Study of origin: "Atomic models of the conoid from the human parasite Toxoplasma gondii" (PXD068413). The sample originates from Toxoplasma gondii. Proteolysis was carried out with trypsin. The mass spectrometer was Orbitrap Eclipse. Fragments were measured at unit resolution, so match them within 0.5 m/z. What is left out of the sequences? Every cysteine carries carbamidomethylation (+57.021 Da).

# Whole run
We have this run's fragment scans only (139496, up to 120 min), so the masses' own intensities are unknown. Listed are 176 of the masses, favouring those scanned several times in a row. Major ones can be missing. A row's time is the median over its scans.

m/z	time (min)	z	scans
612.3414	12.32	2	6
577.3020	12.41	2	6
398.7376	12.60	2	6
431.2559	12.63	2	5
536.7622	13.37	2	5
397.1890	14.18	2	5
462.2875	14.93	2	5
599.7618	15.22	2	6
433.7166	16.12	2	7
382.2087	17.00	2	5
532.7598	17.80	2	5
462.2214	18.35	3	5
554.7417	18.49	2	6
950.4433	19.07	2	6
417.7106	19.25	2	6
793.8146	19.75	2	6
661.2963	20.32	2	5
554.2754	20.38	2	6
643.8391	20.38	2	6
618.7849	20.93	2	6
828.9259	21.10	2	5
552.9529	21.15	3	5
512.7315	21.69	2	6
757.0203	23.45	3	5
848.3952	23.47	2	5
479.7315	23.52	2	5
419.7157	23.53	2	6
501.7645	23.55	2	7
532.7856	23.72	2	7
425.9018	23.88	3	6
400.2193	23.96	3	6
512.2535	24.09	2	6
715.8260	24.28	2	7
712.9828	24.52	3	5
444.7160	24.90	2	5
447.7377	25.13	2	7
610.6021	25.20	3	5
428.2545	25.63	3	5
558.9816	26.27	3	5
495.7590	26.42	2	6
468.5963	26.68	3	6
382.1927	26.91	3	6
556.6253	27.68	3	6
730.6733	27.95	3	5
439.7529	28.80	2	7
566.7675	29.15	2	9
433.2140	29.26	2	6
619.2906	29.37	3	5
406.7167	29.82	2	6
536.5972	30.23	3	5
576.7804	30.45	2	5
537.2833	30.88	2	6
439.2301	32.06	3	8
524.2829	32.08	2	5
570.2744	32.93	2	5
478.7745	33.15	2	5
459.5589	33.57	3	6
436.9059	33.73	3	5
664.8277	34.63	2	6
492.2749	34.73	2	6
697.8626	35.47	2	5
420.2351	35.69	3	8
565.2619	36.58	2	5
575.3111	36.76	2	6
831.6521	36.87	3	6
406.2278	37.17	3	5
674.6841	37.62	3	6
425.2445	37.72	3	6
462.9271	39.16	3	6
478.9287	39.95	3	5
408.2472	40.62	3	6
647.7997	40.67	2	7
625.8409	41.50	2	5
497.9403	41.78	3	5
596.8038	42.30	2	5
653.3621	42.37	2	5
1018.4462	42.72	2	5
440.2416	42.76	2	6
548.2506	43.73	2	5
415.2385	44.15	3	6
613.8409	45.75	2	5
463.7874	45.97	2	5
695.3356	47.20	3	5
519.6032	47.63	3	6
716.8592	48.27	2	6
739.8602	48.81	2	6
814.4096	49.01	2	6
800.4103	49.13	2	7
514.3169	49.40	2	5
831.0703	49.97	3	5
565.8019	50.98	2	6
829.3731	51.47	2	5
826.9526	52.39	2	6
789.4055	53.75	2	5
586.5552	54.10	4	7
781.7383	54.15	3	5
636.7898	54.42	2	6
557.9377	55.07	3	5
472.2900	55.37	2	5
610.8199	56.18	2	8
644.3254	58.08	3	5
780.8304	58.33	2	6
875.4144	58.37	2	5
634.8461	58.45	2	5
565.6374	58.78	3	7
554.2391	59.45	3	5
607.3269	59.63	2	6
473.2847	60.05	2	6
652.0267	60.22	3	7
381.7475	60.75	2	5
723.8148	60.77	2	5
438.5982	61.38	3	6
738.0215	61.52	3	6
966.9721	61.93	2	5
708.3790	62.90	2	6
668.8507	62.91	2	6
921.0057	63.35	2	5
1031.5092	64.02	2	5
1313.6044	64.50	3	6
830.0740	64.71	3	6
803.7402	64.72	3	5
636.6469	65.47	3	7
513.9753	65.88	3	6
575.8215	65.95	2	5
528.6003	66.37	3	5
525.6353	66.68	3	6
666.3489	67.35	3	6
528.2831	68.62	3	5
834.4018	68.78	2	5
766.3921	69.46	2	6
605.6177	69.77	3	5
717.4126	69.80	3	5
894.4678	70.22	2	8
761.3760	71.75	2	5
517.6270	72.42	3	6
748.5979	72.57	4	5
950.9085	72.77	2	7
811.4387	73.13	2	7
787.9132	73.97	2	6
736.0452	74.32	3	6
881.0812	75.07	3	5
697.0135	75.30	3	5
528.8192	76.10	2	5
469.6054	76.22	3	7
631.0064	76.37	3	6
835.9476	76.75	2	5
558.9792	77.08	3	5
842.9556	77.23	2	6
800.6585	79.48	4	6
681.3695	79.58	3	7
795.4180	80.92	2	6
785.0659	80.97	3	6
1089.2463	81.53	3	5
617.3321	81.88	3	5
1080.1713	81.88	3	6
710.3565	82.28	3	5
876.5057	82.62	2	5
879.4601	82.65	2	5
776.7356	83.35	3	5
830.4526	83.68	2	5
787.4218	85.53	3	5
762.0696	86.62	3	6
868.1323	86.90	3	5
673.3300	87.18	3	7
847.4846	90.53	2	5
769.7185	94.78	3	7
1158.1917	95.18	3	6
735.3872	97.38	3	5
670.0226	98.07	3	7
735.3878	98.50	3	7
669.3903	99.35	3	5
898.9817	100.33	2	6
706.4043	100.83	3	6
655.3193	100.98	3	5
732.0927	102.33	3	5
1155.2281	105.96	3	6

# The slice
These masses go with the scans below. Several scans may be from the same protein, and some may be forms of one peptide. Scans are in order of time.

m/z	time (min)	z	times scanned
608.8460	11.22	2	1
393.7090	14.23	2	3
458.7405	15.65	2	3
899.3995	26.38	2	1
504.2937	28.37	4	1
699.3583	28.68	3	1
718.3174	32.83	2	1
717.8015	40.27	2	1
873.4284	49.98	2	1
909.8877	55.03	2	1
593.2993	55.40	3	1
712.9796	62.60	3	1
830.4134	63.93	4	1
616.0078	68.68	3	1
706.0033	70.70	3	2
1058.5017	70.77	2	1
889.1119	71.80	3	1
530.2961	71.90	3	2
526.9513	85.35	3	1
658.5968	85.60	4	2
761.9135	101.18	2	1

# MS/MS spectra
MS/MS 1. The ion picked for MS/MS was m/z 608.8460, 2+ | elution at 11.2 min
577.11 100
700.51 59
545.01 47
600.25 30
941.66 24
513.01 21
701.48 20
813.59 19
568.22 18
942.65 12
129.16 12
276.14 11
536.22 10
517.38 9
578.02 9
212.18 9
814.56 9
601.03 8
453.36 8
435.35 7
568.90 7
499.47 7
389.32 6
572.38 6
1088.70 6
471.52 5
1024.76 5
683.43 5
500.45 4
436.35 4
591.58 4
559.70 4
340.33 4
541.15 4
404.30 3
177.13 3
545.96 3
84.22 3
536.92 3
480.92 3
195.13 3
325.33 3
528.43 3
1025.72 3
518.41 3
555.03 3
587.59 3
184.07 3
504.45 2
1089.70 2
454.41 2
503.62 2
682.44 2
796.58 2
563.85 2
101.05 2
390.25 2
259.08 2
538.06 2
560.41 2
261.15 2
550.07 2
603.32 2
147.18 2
Explained peaks: none made
Candidate: unknown

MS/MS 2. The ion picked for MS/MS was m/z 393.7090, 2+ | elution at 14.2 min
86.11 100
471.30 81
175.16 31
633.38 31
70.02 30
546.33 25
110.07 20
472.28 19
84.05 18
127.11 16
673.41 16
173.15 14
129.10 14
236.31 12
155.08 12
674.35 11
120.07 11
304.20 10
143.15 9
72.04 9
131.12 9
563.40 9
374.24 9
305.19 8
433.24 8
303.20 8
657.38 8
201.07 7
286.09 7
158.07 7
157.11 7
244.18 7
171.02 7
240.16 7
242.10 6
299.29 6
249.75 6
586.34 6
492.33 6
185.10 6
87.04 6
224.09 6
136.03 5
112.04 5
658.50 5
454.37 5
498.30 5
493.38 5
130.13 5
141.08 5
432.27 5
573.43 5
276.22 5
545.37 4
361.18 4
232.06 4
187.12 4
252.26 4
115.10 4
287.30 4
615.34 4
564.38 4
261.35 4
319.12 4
Explained peaks: 471.30 -> y5 | 175.16 -> y1 | 70.02 -> P immonium | 472.28 -> y5 iso1 | 673.41 -> y7 | 173.15 -> a2 | 236.31 -> y5++ | 374.24 -> y4 | 303.20 -> y3 | 201.07 -> b2 | 158.07 -> y1-NH3 | 157.11 -> y1-H2O | 586.34 -> y6 | 454.37 -> y5-NH3 | 232.06 -> y2
Candidate: ISDPAAGR - firm, 98%
Source protein: Glyceraldehyde-3-phosphate dehydrogenase GAPDH2 (GAPDH2, A0A125YM60)

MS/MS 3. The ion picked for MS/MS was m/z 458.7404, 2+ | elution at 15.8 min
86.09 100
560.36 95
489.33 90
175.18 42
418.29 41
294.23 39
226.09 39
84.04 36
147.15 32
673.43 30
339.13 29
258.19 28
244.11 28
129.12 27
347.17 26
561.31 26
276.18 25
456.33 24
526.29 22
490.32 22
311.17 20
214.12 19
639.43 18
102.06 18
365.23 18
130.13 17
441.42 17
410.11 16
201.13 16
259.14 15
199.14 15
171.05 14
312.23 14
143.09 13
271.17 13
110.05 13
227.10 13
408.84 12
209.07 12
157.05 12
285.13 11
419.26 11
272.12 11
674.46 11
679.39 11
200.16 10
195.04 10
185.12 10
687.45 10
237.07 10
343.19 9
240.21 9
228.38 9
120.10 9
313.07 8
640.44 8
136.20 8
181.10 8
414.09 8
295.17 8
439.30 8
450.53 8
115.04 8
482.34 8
Explained peaks: 86.09 -> L/I immonium | 560.36 -> y6 | 489.33 -> y5 | 418.29 -> y4 | 226.09 -> b2-H2O | 147.15 -> y1 | 673.43 -> y7 | 339.13 -> b3-H2O | 258.19 -> y2-H2O | 244.11 -> b2 | 129.12 -> y1-H2O | 347.17 -> y3 | 561.31 -> y6 iso1 | 276.18 -> y2 | 490.32 -> y5 iso1 | 102.06 -> a1 | 419.26 -> y4 iso1 | 674.46 -> y7 iso1 | 450.53 -> precursor-NH3++ | 482.34 -> b5-NH3
Candidate: ENLAAAAEK - firm, 99%
Source protein: Glyceraldehyde-3-phosphate dehydrogenase GAPDH2 (GAPDH2, A0A125YM60)

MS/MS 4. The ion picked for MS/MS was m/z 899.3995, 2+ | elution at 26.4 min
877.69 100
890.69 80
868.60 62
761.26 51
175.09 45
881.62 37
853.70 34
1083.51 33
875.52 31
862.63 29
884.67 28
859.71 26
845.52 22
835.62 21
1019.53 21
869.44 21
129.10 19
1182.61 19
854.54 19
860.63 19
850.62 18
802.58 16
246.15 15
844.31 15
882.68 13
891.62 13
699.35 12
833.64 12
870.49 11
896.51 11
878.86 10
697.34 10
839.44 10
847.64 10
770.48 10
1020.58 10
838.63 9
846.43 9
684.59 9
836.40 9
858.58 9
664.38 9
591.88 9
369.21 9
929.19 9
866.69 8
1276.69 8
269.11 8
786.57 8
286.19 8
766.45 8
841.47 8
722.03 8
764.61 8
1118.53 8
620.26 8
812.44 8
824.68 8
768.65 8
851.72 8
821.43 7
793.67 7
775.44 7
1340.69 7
Explained peaks: 890.69 -> precursor-H2O++ | 175.09 -> y1 | 1083.51 -> y10 | 859.71 -> b10 | 1182.61 -> y11 | 860.63 -> b10 iso1 | 246.15 -> y2 | 697.34 -> b8-H2O | 664.38 -> y6 | 591.88 -> y11++ | 369.21 -> b4-H2O | 841.47 -> b10-H2O | 1340.69 -> y13
Candidate: TDLGAGTVGSQM(+15.99)SSEDAR - good, 90%
Source protein: SWI2/SNF2 Brahma-like putative (TGME49_278440, S8GAJ1)

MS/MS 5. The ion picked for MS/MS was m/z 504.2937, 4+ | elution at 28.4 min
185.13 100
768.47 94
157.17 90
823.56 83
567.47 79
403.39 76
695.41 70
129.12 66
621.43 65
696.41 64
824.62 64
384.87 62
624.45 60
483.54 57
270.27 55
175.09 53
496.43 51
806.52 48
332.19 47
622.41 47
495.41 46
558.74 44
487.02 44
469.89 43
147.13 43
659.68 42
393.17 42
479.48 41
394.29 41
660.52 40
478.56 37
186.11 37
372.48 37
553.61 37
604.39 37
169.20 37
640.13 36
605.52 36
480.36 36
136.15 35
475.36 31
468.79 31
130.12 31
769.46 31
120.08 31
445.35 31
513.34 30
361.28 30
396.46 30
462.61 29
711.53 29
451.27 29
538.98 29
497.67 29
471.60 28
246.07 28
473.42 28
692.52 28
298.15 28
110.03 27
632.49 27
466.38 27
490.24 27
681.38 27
Explained peaks: 768.47 -> y8 | 567.47 -> b11++ | 129.12 -> a1 or y1-H2O | 624.45 -> b5 | 270.27 -> b2 | 496.43 -> b4 | 469.89 -> y10++ | 147.13 -> y1 | 769.46 -> y8 iso1 | 361.28 -> y3 | 711.53 -> y7 | 538.98 -> b10++ | 473.42 -> b15+++ | 110.03 -> H immonium | 681.38 -> b14++
Candidate: RLPEKPVGAQGLGGGVHTIK - firm, 99%
Source protein: Ras-related protein Rab-5C, putative (TGME49_219720, S8G8J6)

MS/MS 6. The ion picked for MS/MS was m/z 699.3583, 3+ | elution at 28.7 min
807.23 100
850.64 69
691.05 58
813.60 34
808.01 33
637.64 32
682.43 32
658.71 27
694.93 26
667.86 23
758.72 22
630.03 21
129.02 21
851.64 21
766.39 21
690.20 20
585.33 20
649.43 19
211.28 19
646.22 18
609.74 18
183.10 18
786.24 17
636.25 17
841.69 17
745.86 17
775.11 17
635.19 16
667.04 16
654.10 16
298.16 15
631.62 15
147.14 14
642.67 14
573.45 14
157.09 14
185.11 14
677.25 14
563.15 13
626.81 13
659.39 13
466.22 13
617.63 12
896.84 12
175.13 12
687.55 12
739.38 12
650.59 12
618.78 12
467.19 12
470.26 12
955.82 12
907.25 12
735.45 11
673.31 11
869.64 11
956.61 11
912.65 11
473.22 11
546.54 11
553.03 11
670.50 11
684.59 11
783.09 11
Explained peaks: 807.23 -> y15++ | 850.64 -> y16++ | 691.05 -> b14++ | 813.60 -> y7 | 637.64 -> y18+++ | 758.72 -> y14++ | 630.03 -> y11++ | 157.09 -> y1-H2O | 466.22 -> b5-H2O | 175.13 -> y1 | 955.82 -> y18++ | 907.25 -> y17++
Candidate: VSPLSPEGAESQTPTNKPTR - good, 90%
Source protein: SWI2/SNF2 Brahma-like putative (TGME49_278440, S8GAJ1)

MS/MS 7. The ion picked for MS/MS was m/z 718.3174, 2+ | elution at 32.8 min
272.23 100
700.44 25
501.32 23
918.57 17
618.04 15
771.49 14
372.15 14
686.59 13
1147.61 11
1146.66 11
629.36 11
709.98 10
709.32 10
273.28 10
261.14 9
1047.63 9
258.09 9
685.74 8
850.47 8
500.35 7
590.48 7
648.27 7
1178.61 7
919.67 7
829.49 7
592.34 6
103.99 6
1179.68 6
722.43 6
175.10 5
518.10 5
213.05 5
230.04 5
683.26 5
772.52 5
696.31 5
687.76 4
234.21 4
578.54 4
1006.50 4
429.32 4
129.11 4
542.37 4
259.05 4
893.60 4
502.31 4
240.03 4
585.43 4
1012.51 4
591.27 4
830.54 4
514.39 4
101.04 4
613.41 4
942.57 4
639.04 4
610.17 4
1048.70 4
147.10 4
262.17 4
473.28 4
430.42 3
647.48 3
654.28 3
Explained peaks: 272.23 -> y2 | 700.44 -> y7 | 501.32 -> y5 | 918.57 -> y9 | 771.49 -> y8 | 372.15 -> b3-NH3 | 1147.61 -> b11-NH3 | 1146.66 -> b11-H2O | 629.36 -> y6 | 709.32 -> precursor-H2O++ | 1047.63 -> y10 | 258.09 -> b2 | 500.35 -> b4-H2O | 648.27 -> b5-NH3 | 1178.61 -> y11 | 919.67 -> y9 iso1 | 1179.68 -> y11 iso1 | 175.10 -> y1 | 772.52 -> y8 iso1 | 502.31 -> y5 iso1 | 1048.70 -> y10 iso1
Candidate: QEMEFAAQGGDPR - firm, 99%
Source protein: RNA recognition motif-containing protein (TGME49_236540, S8EZK4)

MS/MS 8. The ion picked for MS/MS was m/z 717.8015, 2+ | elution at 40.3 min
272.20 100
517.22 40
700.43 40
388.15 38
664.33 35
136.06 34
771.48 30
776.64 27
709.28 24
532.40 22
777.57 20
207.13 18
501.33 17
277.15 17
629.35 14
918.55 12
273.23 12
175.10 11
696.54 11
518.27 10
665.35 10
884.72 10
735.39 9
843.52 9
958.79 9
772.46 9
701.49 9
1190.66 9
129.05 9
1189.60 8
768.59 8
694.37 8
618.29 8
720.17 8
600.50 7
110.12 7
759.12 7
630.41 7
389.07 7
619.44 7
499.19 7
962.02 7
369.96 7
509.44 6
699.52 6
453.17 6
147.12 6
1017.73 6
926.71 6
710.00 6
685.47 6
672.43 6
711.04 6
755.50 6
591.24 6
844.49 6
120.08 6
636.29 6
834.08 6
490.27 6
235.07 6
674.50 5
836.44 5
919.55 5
Compared with scan 7, the neutral mass is about 1.03 Da lighter. Shared peaks include that scan's y1, y2, y5, y6, y7, y8 and y9.
Explained peaks: 272.20 -> y2 | 517.22 -> b4 | 700.43 -> y7 | 388.15 -> b3 | 664.33 -> b5 | 771.48 -> y8 | 501.33 -> y5 | 629.35 -> y6 | 918.55 -> y9 | 175.10 -> y1 | 518.27 -> b4 iso1 | 665.35 -> b5 iso1 | 735.39 -> b6 | 772.46 -> y8 iso1 | 701.49 -> y7 iso1 | 630.41 -> y6 iso1 | 389.07 -> b3 iso1 | 499.19 -> b4-H2O | 120.08 -> F immonium | 636.29 -> a5 | 919.55 -> y9 iso1
Candidate: (-17.03)-QEM(+15.99)EFAAQGGDPR - firm, 99%
Source protein: RNA recognition motif-containing protein (TGME49_236540, S8EZK4)

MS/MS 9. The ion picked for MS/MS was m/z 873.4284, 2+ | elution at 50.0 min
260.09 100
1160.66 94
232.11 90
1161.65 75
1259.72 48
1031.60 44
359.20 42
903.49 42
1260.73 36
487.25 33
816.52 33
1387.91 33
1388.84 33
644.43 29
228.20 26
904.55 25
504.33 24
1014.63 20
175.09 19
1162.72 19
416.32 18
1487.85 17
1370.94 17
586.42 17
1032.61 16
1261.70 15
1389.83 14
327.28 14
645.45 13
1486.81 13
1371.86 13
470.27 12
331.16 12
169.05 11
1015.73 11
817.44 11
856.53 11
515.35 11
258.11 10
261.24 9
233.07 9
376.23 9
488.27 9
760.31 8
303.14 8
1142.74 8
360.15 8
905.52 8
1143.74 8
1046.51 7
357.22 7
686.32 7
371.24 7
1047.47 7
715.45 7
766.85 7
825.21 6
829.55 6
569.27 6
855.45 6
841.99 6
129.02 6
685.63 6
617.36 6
Explained peaks: 260.09 -> b2 | 1160.66 -> y10 | 232.11 -> a2 | 1161.65 -> y10 iso1 | 1259.72 -> y11 | 1031.60 -> y9 | 359.20 -> b3 | 903.49 -> y8 | 1260.73 -> y11 iso1 | 487.25 -> b4 | 816.52 -> y7 | 1387.91 -> y12 | 1388.84 -> y12 iso1 | 644.43 -> y5 | 904.55 -> y8 iso1 | 1014.63 -> y9-NH3 | 175.09 -> y1 | 416.32 -> y3 | 586.42 -> b5 | 1032.61 -> y9 iso1 | 645.45 -> y5 iso1 | 1486.81 -> y13 | 470.27 -> b4-NH3 | 331.16 -> a3 | 1015.73 -> y9-NH3 iso1 | 817.44 -> y7 iso1 | 515.35 -> y4 | 488.27 -> b4 iso1 | 303.14 -> y2 | 360.15 -> b3 iso1 | 715.45 -> b6 | 569.27 -> b5-NH3 | 685.63 -> y12-H2O++
Candidate: CVVQVEQSGDEVLQR - firm, 99%
Source protein: Glyceraldehyde-3-phosphate dehydrogenase GAPDH2 (GAPDH2, A0A125YM60)

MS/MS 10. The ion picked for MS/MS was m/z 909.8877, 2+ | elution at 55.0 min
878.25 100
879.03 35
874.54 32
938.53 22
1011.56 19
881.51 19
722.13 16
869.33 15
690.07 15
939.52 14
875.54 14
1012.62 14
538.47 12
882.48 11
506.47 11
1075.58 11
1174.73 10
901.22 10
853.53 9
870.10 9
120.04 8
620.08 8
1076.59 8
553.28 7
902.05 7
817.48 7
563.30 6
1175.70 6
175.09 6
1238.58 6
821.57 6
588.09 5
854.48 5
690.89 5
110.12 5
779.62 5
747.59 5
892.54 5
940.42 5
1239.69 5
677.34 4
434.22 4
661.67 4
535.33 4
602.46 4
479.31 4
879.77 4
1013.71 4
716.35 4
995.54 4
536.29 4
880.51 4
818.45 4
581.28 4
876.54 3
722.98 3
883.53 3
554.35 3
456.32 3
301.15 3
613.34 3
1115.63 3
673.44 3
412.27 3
Explained peaks: 938.53 -> y9 | 881.51 -> y8 or b8 | 722.13 -> y13++ | 939.52 -> y9 iso1 | 538.47 -> y10++ | 1075.58 -> y10 | 901.22 -> precursor-H2O++ | 120.04 -> F immonium | 620.08 -> y11++ or b12-H2O++ | 1076.59 -> y10 iso1 | 553.28 -> a6 | 175.09 -> y1 | 110.12 -> H immonium | 779.62 -> y14++ | 677.34 -> y6 | 434.22 -> b5 | 716.35 -> a7 | 995.54 -> b10 | 581.28 -> b6
Candidate: GGFDGFYHGGFNSGPM(+15.99)R - firm, 99%
Source protein: RNA recognition motif-containing protein (TGME49_236540, S8EZK4)

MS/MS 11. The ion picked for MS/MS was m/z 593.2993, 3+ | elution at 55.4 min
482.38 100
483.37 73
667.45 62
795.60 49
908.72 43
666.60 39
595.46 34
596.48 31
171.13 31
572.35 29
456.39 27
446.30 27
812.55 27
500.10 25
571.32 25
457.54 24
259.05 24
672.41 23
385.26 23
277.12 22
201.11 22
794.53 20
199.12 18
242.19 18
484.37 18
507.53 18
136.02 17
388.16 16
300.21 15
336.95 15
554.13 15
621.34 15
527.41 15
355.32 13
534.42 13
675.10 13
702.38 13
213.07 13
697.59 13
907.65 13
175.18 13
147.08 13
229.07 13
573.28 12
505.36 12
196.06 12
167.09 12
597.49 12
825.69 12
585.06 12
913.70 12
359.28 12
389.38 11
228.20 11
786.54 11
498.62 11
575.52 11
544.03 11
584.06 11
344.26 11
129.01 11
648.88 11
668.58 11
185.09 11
Explained peaks: 666.60 -> y13++ | 171.13 -> a2 | 456.39 -> y4 | 446.30 -> b4 | 812.55 -> y8 | 199.12 -> b2 | 527.41 -> y5 | 697.59 -> y7 | 147.08 -> y1 | 913.70 -> y9 | 359.28 -> y3 | 228.20 -> y2-H2O
Candidate: VVSCASCTTN(+0.98)GLAPLVK - firm, 98%
Source protein: Glyceraldehyde-3-phosphate dehydrogenase GAPDH2 (GAPDH2, A0A125YM60)

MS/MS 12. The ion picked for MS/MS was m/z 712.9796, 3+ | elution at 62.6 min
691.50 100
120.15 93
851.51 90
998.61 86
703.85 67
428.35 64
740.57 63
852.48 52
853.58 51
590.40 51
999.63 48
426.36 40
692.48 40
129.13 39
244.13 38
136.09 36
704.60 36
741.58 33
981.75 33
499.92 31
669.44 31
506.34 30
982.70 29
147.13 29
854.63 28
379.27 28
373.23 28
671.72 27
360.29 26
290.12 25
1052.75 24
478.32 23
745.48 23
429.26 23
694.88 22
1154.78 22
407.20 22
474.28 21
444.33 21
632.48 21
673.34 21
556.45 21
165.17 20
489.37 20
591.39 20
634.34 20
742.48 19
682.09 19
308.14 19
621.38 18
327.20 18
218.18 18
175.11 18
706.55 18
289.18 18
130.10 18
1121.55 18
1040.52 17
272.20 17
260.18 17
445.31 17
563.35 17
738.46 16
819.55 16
Explained peaks: 691.50 -> y7 | 120.15 -> F immonium | 851.51 -> y8 | 998.61 -> y9 | 852.48 -> y8 iso1 | 590.40 -> y6 | 999.63 -> y9 iso1 | 426.36 -> y8++ | 692.48 -> y7 iso1 | 129.13 -> b2 | 244.13 -> b3 | 136.09 -> Y immonium | 499.92 -> y9++ | 506.34 -> b5 | 147.13 -> y1 | 379.27 -> a4 | 360.29 -> y4 | 478.32 -> a5 | 1154.78 -> y11 | 407.20 -> b4 | 489.37 -> y5 | 591.39 -> y6 iso1 | 218.18 -> y2 | 289.18 -> y3 | 1121.55 -> b11-H2O | 1040.52 -> b10 or y19++
Candidate: GADYVCESTGVFCTTEAAAK - firm, 99%
Source protein: Glyceraldehyde-3-phosphate dehydrogenase GAPDH2 (GAPDH2, A0A125YM60)

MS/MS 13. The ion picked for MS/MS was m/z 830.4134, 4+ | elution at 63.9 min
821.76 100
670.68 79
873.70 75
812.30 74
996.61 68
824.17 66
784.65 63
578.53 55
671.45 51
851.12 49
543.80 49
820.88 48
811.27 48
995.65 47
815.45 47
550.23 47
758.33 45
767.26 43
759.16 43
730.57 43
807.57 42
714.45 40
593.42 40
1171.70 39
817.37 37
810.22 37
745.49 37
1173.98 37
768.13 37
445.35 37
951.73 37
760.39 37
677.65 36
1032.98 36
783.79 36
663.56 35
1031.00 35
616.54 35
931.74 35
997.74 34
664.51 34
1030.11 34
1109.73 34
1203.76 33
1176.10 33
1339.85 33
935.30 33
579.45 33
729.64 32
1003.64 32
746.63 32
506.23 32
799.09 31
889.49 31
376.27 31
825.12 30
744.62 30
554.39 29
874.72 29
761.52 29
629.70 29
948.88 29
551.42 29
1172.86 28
Explained peaks: 873.70 -> b17++ | 824.17 -> b16++ | 767.26 -> b15++ | 593.42 -> b6 | 445.35 -> b9++ | 951.73 -> b19++ | 1003.64 -> y8 | 889.49 -> b9
Candidate: HAIISAPAKDETTPTLVVGVNAEQDYESSM(+15.99)K as its M+1 isotope - good, 90%
Source protein: Glyceraldehyde-3-phosphate dehydrogenase GAPDH2 (GAPDH2, A0A125YM60)

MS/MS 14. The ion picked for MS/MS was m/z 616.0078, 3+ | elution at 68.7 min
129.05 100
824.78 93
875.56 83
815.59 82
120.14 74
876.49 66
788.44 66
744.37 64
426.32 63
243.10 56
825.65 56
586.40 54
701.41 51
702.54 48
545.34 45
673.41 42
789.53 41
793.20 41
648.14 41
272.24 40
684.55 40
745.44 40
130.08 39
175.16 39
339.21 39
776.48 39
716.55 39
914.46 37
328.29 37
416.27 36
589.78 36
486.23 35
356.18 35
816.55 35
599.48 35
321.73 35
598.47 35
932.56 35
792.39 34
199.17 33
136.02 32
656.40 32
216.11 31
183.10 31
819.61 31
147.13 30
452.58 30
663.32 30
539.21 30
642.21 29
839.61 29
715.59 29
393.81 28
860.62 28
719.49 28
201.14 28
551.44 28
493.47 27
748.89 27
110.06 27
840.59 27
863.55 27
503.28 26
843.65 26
Explained peaks: 815.59 -> y8 | 744.37 -> y7 | 545.34 -> y5 | 673.41 -> y6 | 175.16 -> y1 | 914.46 -> y9 | 416.27 -> y4 | 816.55 -> y8 iso1 | 932.56 -> b8 | 136.02 -> Y immonium | 656.40 -> b6 | 819.61 -> b7
Candidate: EKVVAEYLVAAQEAAVR - firm, 99%
Source protein: Glyceraldehyde-3-phosphate dehydrogenase GAPDH2 (GAPDH2, A0A125YM60)

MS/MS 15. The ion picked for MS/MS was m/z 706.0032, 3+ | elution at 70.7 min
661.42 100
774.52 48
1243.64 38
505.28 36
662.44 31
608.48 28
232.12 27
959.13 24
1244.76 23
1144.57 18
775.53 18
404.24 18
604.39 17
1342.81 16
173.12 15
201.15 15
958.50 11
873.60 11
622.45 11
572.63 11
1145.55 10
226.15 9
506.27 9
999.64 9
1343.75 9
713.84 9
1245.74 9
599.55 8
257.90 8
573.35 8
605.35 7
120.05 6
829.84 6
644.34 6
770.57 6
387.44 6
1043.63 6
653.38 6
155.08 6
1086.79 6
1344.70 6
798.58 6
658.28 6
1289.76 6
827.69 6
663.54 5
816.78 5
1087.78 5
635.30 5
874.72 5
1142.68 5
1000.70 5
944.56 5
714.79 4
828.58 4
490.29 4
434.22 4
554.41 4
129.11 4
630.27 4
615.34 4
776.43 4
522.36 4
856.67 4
Explained peaks: 661.42 -> y7 | 774.52 -> y8 | 1243.64 -> b12 | 505.28 -> y5 | 662.44 -> y7 iso1 | 232.12 -> y2 | 1244.76 -> b12 iso1 | 1144.57 -> b11 | 775.53 -> y8 iso1 | 404.24 -> y4 | 604.39 -> y6 | 1342.81 -> b13 | 173.12 -> a2 | 201.15 -> b2 | 958.50 -> y19++ | 873.60 -> y9 | 622.45 -> b12++ | 572.63 -> b11++ | 1145.55 -> b11 iso1 | 506.27 -> y5 iso1 | 1343.75 -> b13 iso1 | 713.84 -> y14++ | 605.35 -> y6 iso1 | 120.05 -> F immonium | 644.34 -> y7-NH3 | 770.57 -> y15++ | 1289.76 -> y13 | 874.72 -> y9 iso1
Candidate: AEGGFDIHSDDVVLGVTGDGR - firm, 99%
Source protein: RNA recognition motif-containing protein (TGME49_236540, S8EZK4)

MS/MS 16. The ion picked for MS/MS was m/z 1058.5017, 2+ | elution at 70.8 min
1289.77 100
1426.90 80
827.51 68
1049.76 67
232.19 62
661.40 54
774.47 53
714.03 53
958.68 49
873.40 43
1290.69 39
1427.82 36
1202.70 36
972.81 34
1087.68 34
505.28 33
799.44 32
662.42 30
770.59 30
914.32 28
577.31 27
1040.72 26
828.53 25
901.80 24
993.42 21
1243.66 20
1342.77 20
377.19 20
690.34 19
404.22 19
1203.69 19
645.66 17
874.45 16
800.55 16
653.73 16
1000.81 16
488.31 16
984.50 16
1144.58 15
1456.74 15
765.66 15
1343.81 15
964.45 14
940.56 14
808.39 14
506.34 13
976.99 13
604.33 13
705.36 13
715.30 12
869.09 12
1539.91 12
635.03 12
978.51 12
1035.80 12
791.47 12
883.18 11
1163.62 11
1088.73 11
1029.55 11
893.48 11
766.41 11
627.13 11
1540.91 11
Same neutral mass as scan 15, at another charge and at about the same time. The peaks in common include that scan's y6, y7, y8, y9, y13, y14++, y15++ and y19++.
Explained peaks: 1289.77 -> y13 | 1426.90 -> y14 | 827.51 -> b8 | 1049.76 -> precursor-H2O++ | 232.19 -> y2 | 661.40 -> y7 | 774.47 -> y8 | 714.03 -> y14++ | 958.68 -> y19++ | 873.40 -> y9 | 1290.69 -> y13 iso1 | 1427.82 -> y14 iso1 | 1202.70 -> y12 | 972.81 -> y10 | 1087.68 -> y11 | 505.28 -> y5 | 799.44 -> a8 | 662.42 -> y7 iso1 | 770.59 -> y15++ | 577.31 -> b6 | 828.53 -> b8 iso1 | 901.80 -> y17++ | 1243.66 -> b12 | 1342.77 -> b13 | 690.34 -> b7 | 404.22 -> y4 | 1203.69 -> y12 iso1 | 645.66 -> y13++ | 874.45 -> y9 iso1 | 488.31 -> y5-NH3 | 1144.58 -> b11 | 1343.81 -> b13 iso1 | 506.34 -> y5 iso1 | 604.33 -> y6 | 1539.91 -> y15 | 1088.73 -> y11 iso1 | 1029.55 -> b10 | 1540.91 -> y15 iso1
Candidate: AEGGFDIHSDDVVLGVTGDGR - firm, 99%
Source protein: RNA recognition motif-containing protein (TGME49_236540, S8EZK4)

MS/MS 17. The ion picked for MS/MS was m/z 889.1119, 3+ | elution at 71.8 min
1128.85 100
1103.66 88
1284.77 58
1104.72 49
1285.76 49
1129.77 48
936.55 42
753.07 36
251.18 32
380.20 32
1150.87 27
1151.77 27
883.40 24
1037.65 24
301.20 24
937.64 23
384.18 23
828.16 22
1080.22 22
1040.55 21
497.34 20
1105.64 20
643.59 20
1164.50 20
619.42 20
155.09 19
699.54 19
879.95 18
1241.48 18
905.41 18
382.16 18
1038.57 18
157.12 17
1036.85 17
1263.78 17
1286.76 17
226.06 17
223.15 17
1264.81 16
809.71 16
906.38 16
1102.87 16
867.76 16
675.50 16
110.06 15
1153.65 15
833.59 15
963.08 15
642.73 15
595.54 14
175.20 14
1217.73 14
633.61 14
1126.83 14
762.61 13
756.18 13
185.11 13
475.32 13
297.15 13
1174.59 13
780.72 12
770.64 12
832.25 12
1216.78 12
Explained peaks: 1128.85 -> y22++ | 1103.66 -> y11 | 1104.72 -> y11 iso1 | 753.07 -> y22+++ | 883.40 -> precursor-H2O+++ | 1080.22 -> y21++ | 1164.50 -> y23++ | 1241.48 -> b13 or y25++ | 905.41 -> y18++ | 157.12 -> a2 or y1-H2O | 1036.85 -> y20++ | 110.06 -> H immonium | 963.08 -> y19++ | 175.20 -> y1 | 185.11 -> b2 | 832.25 -> y8 | 1216.78 -> y12
Candidate: ALGPAPSFDAENAAHLPSSSSLVSSPR - firm, 99%
Source protein: SWI2/SNF2 Brahma-like putative (TGME49_278440, S8GAJ1)

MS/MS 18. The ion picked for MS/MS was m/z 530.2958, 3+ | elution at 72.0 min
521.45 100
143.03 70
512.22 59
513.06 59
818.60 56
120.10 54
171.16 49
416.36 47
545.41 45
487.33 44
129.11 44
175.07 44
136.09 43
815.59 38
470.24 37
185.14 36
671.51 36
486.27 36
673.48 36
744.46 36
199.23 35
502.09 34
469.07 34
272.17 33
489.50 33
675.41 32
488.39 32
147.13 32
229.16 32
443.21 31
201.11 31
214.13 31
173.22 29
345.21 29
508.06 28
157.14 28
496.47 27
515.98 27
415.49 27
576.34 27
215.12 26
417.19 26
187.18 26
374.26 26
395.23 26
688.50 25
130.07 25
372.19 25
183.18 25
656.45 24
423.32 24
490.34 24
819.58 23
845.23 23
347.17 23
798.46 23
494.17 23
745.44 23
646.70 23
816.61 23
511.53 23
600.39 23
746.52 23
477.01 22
Relative to scan 14, this peptide measures about 257.14 Da lighter. The peaks in common include that scan's y1, y4, y5, y6, y7 and y8. Moved by the same mass: scan 14's b8 to 675.41 (b6 here).
Explained peaks: 171.16 -> a2 | 416.36 -> y4 | 545.41 -> y5 | 175.07 -> y1 | 136.09 -> Y immonium | 815.59 -> y8 | 673.48 -> y6 | 744.46 -> y7 | 199.23 -> b2 | 675.41 -> b6 | 173.22 -> y3++ | 345.21 -> y3 | 656.45 -> y6-NH3 | 423.32 -> b8++ | 798.46 -> y8-NH3 | 816.61 -> y8 iso1
Candidate: VVAEYLVAAQEAAVR - firm, 99%
Source protein: Glyceraldehyde-3-phosphate dehydrogenase GAPDH2 (GAPDH2, A0A125YM60)

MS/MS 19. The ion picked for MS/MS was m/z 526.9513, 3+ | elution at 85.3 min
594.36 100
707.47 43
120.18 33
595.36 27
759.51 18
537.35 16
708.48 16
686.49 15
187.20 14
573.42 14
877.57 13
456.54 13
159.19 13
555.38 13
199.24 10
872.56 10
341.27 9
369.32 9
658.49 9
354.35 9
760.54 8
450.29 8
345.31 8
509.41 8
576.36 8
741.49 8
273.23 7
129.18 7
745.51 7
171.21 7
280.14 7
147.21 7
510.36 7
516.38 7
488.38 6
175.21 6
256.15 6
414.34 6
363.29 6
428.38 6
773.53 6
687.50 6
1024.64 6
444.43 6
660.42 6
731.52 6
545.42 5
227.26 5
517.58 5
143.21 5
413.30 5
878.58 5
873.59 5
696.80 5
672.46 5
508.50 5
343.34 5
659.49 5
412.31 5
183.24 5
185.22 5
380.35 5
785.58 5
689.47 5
Explained peaks: 594.36 -> y6 | 707.47 -> y7 | 120.18 -> F immonium | 595.36 -> y6 iso1 | 759.51 -> b8 | 537.35 -> y5 | 708.48 -> y7 iso1 | 187.20 -> b2 | 877.57 -> y9 | 159.19 -> a2 | 555.38 -> b6 | 872.56 -> b9 | 354.35 -> y7++ | 760.54 -> b8 iso1 | 450.29 -> y4 | 576.36 -> y6-H2O | 741.49 -> b8-H2O | 129.18 -> y1-H2O | 147.21 -> y1 | 256.15 -> a3 | 414.34 -> a5 | 363.29 -> y3 | 878.58 -> y9 iso1 | 873.59 -> b9 iso1 | 380.35 -> b8++ | 689.47 -> y7-H2O
Candidate: VSPTGLFGLLGSSSEK - firm, 99%
Source protein: Glyceraldehyde-3-phosphate dehydrogenase GAPDH2 (GAPDH2, A0A125YM60)

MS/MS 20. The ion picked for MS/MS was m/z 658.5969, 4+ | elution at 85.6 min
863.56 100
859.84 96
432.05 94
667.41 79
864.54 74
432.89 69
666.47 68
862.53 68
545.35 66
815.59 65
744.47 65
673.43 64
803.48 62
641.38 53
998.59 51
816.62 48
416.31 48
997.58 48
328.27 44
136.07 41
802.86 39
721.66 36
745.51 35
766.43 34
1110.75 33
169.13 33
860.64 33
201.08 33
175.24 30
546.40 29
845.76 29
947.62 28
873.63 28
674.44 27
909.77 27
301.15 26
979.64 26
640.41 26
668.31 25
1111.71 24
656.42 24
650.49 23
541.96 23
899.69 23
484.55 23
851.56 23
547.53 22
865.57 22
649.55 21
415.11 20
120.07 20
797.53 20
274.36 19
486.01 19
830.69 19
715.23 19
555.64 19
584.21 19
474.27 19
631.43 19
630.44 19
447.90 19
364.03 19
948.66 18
Relative to scan 14, the neutral mass is about 785.36 Da heavier. The peaks in common include that scan's y1, y4, y5, y6, y7 and y8.
Explained peaks: 859.84 -> b15++ | 545.35 -> y5 | 815.59 -> y8 | 744.47 -> y7 | 673.43 -> y6 | 416.31 -> y4 | 136.07 -> Y immonium | 802.86 -> b14++ | 721.66 -> b13++ | 175.24 -> y1 | 546.40 -> y5 iso1 | 674.44 -> y6 iso1 | 301.15 -> b3 | 640.41 -> b6-H2O | 656.42 -> y6-NH3 | 797.53 -> y8-H2O | 274.36 -> y2
Candidate: GDQLDEKEKVVAEYLVAAQEAAVR - firm, 99%
Source protein: Glyceraldehyde-3-phosphate dehydrogenase GAPDH2 (GAPDH2, A0A125YM60)

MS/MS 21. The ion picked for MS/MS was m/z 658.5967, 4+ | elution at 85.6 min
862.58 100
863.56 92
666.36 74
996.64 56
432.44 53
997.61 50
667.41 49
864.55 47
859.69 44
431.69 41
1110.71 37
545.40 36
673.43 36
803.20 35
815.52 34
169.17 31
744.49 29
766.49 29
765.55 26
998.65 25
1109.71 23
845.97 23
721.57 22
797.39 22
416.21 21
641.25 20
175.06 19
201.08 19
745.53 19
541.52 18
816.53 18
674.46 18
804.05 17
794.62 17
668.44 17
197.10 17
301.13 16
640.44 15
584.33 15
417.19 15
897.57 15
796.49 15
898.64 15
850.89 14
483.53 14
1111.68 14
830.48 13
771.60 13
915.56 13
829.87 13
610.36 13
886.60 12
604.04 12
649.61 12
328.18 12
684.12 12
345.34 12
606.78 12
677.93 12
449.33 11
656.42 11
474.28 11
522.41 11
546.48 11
The same precursor as scan 20 and at about the same time. The peaks in common include that scan's b14++, b15++, y1, y4, y5, y6, y7 and y8.
Explained peaks: 859.69 -> b15++ | 545.40 -> y5 | 673.43 -> y6 | 803.20 -> b14++ | 815.52 -> y8 | 744.49 -> y7 | 1109.71 -> y20++ | 721.57 -> b13++ | 416.21 -> y4 | 175.06 -> y1 | 816.53 -> y8 iso1 | 674.46 -> y6 iso1 | 301.13 -> b3 | 897.57 -> y9-NH3 | 915.56 -> b8 | 345.34 -> y3 | 656.42 -> y6-NH3 | 522.41 -> b9++ | 546.48 -> y5 iso1
Candidate: GDQLDEKEKVVAEYLVAAQEAAVR - firm, 99%
Source protein: Glyceraldehyde-3-phosphate dehydrogenase GAPDH2 (GAPDH2, A0A125YM60)

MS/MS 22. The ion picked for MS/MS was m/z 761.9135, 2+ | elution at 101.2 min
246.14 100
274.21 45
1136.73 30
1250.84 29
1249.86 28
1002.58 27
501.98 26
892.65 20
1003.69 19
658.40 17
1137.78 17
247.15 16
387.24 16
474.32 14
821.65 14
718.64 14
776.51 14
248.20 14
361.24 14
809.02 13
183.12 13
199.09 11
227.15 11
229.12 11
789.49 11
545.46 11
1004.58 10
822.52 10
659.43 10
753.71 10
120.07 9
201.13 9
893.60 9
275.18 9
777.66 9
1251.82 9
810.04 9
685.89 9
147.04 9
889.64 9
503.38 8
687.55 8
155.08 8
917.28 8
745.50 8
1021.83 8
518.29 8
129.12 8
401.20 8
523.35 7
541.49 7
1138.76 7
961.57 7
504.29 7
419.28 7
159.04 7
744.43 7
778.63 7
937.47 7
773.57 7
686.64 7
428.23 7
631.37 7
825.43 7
Explained peaks: 246.14 -> a2 | 274.21 -> b2 | 1136.73 -> y10 | 1249.86 -> y11 | 892.65 -> y8 | 658.40 -> y6 | 1137.78 -> y10 iso1 | 387.24 -> b3 | 474.32 -> y4 | 821.65 -> y7 | 361.24 -> y3 | 545.46 -> y5 | 822.52 -> y7 iso1 | 659.43 -> y6 iso1 | 893.60 -> y8 iso1 | 147.04 -> y1 | 1021.83 -> y9 | 129.12 -> y1-H2O | 631.37 -> b5
Candidate: CLLDEAYLALLTK - firm, 99%
Source protein: Glyceraldehyde-3-phosphate dehydrogenase GAPDH2 (GAPDH2, A0A125YM60)

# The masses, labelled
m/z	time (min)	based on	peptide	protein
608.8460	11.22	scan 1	unknown	-
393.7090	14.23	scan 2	ISDPAAGR	GAPDH2
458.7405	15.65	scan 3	ENLAAAAEK	GAPDH2
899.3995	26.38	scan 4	TDLGAGTVGSQM(+15.99)SSEDAR	SWI2/SNF2 Brahma-like putative (S8GAJ1)
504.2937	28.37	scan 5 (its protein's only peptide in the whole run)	RLPEKPVGAQGLGGGVHTIK	Ras-related protein Rab-5C, putative (S8G8J6) (rests on one peptide)
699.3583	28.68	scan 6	VSPLSPEGAESQTPTNKPTR	SWI2/SNF2 Brahma-like putative (S8GAJ1)
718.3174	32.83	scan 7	QEMEFAAQGGDPR	RNA recognition motif-containing protein (S8EZK4)
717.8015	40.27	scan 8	(-17.03)-QEM(+15.99)EFAAQGGDPR	RNA recognition motif-containing protein (S8EZK4)
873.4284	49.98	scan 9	CVVQVEQSGDEVLQR	GAPDH2
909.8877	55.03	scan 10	GGFDGFYHGGFNSGPM(+15.99)R	RNA recognition motif-containing protein (S8EZK4)
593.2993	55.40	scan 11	VVSCASCTTN(+0.98)GLAPLVK	GAPDH2
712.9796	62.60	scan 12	GADYVCESTGVFCTTEAAAK	GAPDH2
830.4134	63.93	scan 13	HAIISAPAKDETTPTLVVGVNAEQDYESSM(+15.99)K as its M+1 isotope	GAPDH2
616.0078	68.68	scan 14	EKVVAEYLVAAQEAAVR	GAPDH2
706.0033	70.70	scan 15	AEGGFDIHSDDVVLGVTGDGR	RNA recognition motif-containing protein (S8EZK4)
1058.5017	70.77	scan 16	AEGGFDIHSDDVVLGVTGDGR	RNA recognition motif-containing protein (S8EZK4)
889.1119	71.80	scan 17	ALGPAPSFDAENAAHLPSSSSLVSSPR	SWI2/SNF2 Brahma-like putative (S8GAJ1)
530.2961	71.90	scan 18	VVAEYLVAAQEAAVR	GAPDH2
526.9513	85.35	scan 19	VSPTGLFGLLGSSSEK	GAPDH2
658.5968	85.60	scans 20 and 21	GDQLDEKEKVVAEYLVAAQEAAVR	GAPDH2
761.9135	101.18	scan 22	CLLDEAYLALLTK	GAPDH2

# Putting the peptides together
- Scans 2, 3, 9, 11, 12, 13, 14, 18, 19, 20, 21 and 22: 11 peptides of Glyceraldehyde-3-phosphate dehydrogenase GAPDH2 (GAPDH2, A0A125YM60). These scans cover residues 260-283, 300-308, 380-387, 421-448, 626-641, 732-751 and 761-808 of its 995 residues.
- Scans 4, 6 and 17: 3 peptides of SWI2/SNF2 Brahma-like putative (TGME49_278440, S8GAJ1). These scans cover residues 378-397, 464-481 and 858-884 of its 2668 residues.
- Scans 7, 8, 10, 15 and 16: 3 peptides of RNA recognition motif-containing protein (TGME49_236540, S8EZK4). These scans cover residues 186-206, 258-274 and 492-504 of its 513 residues.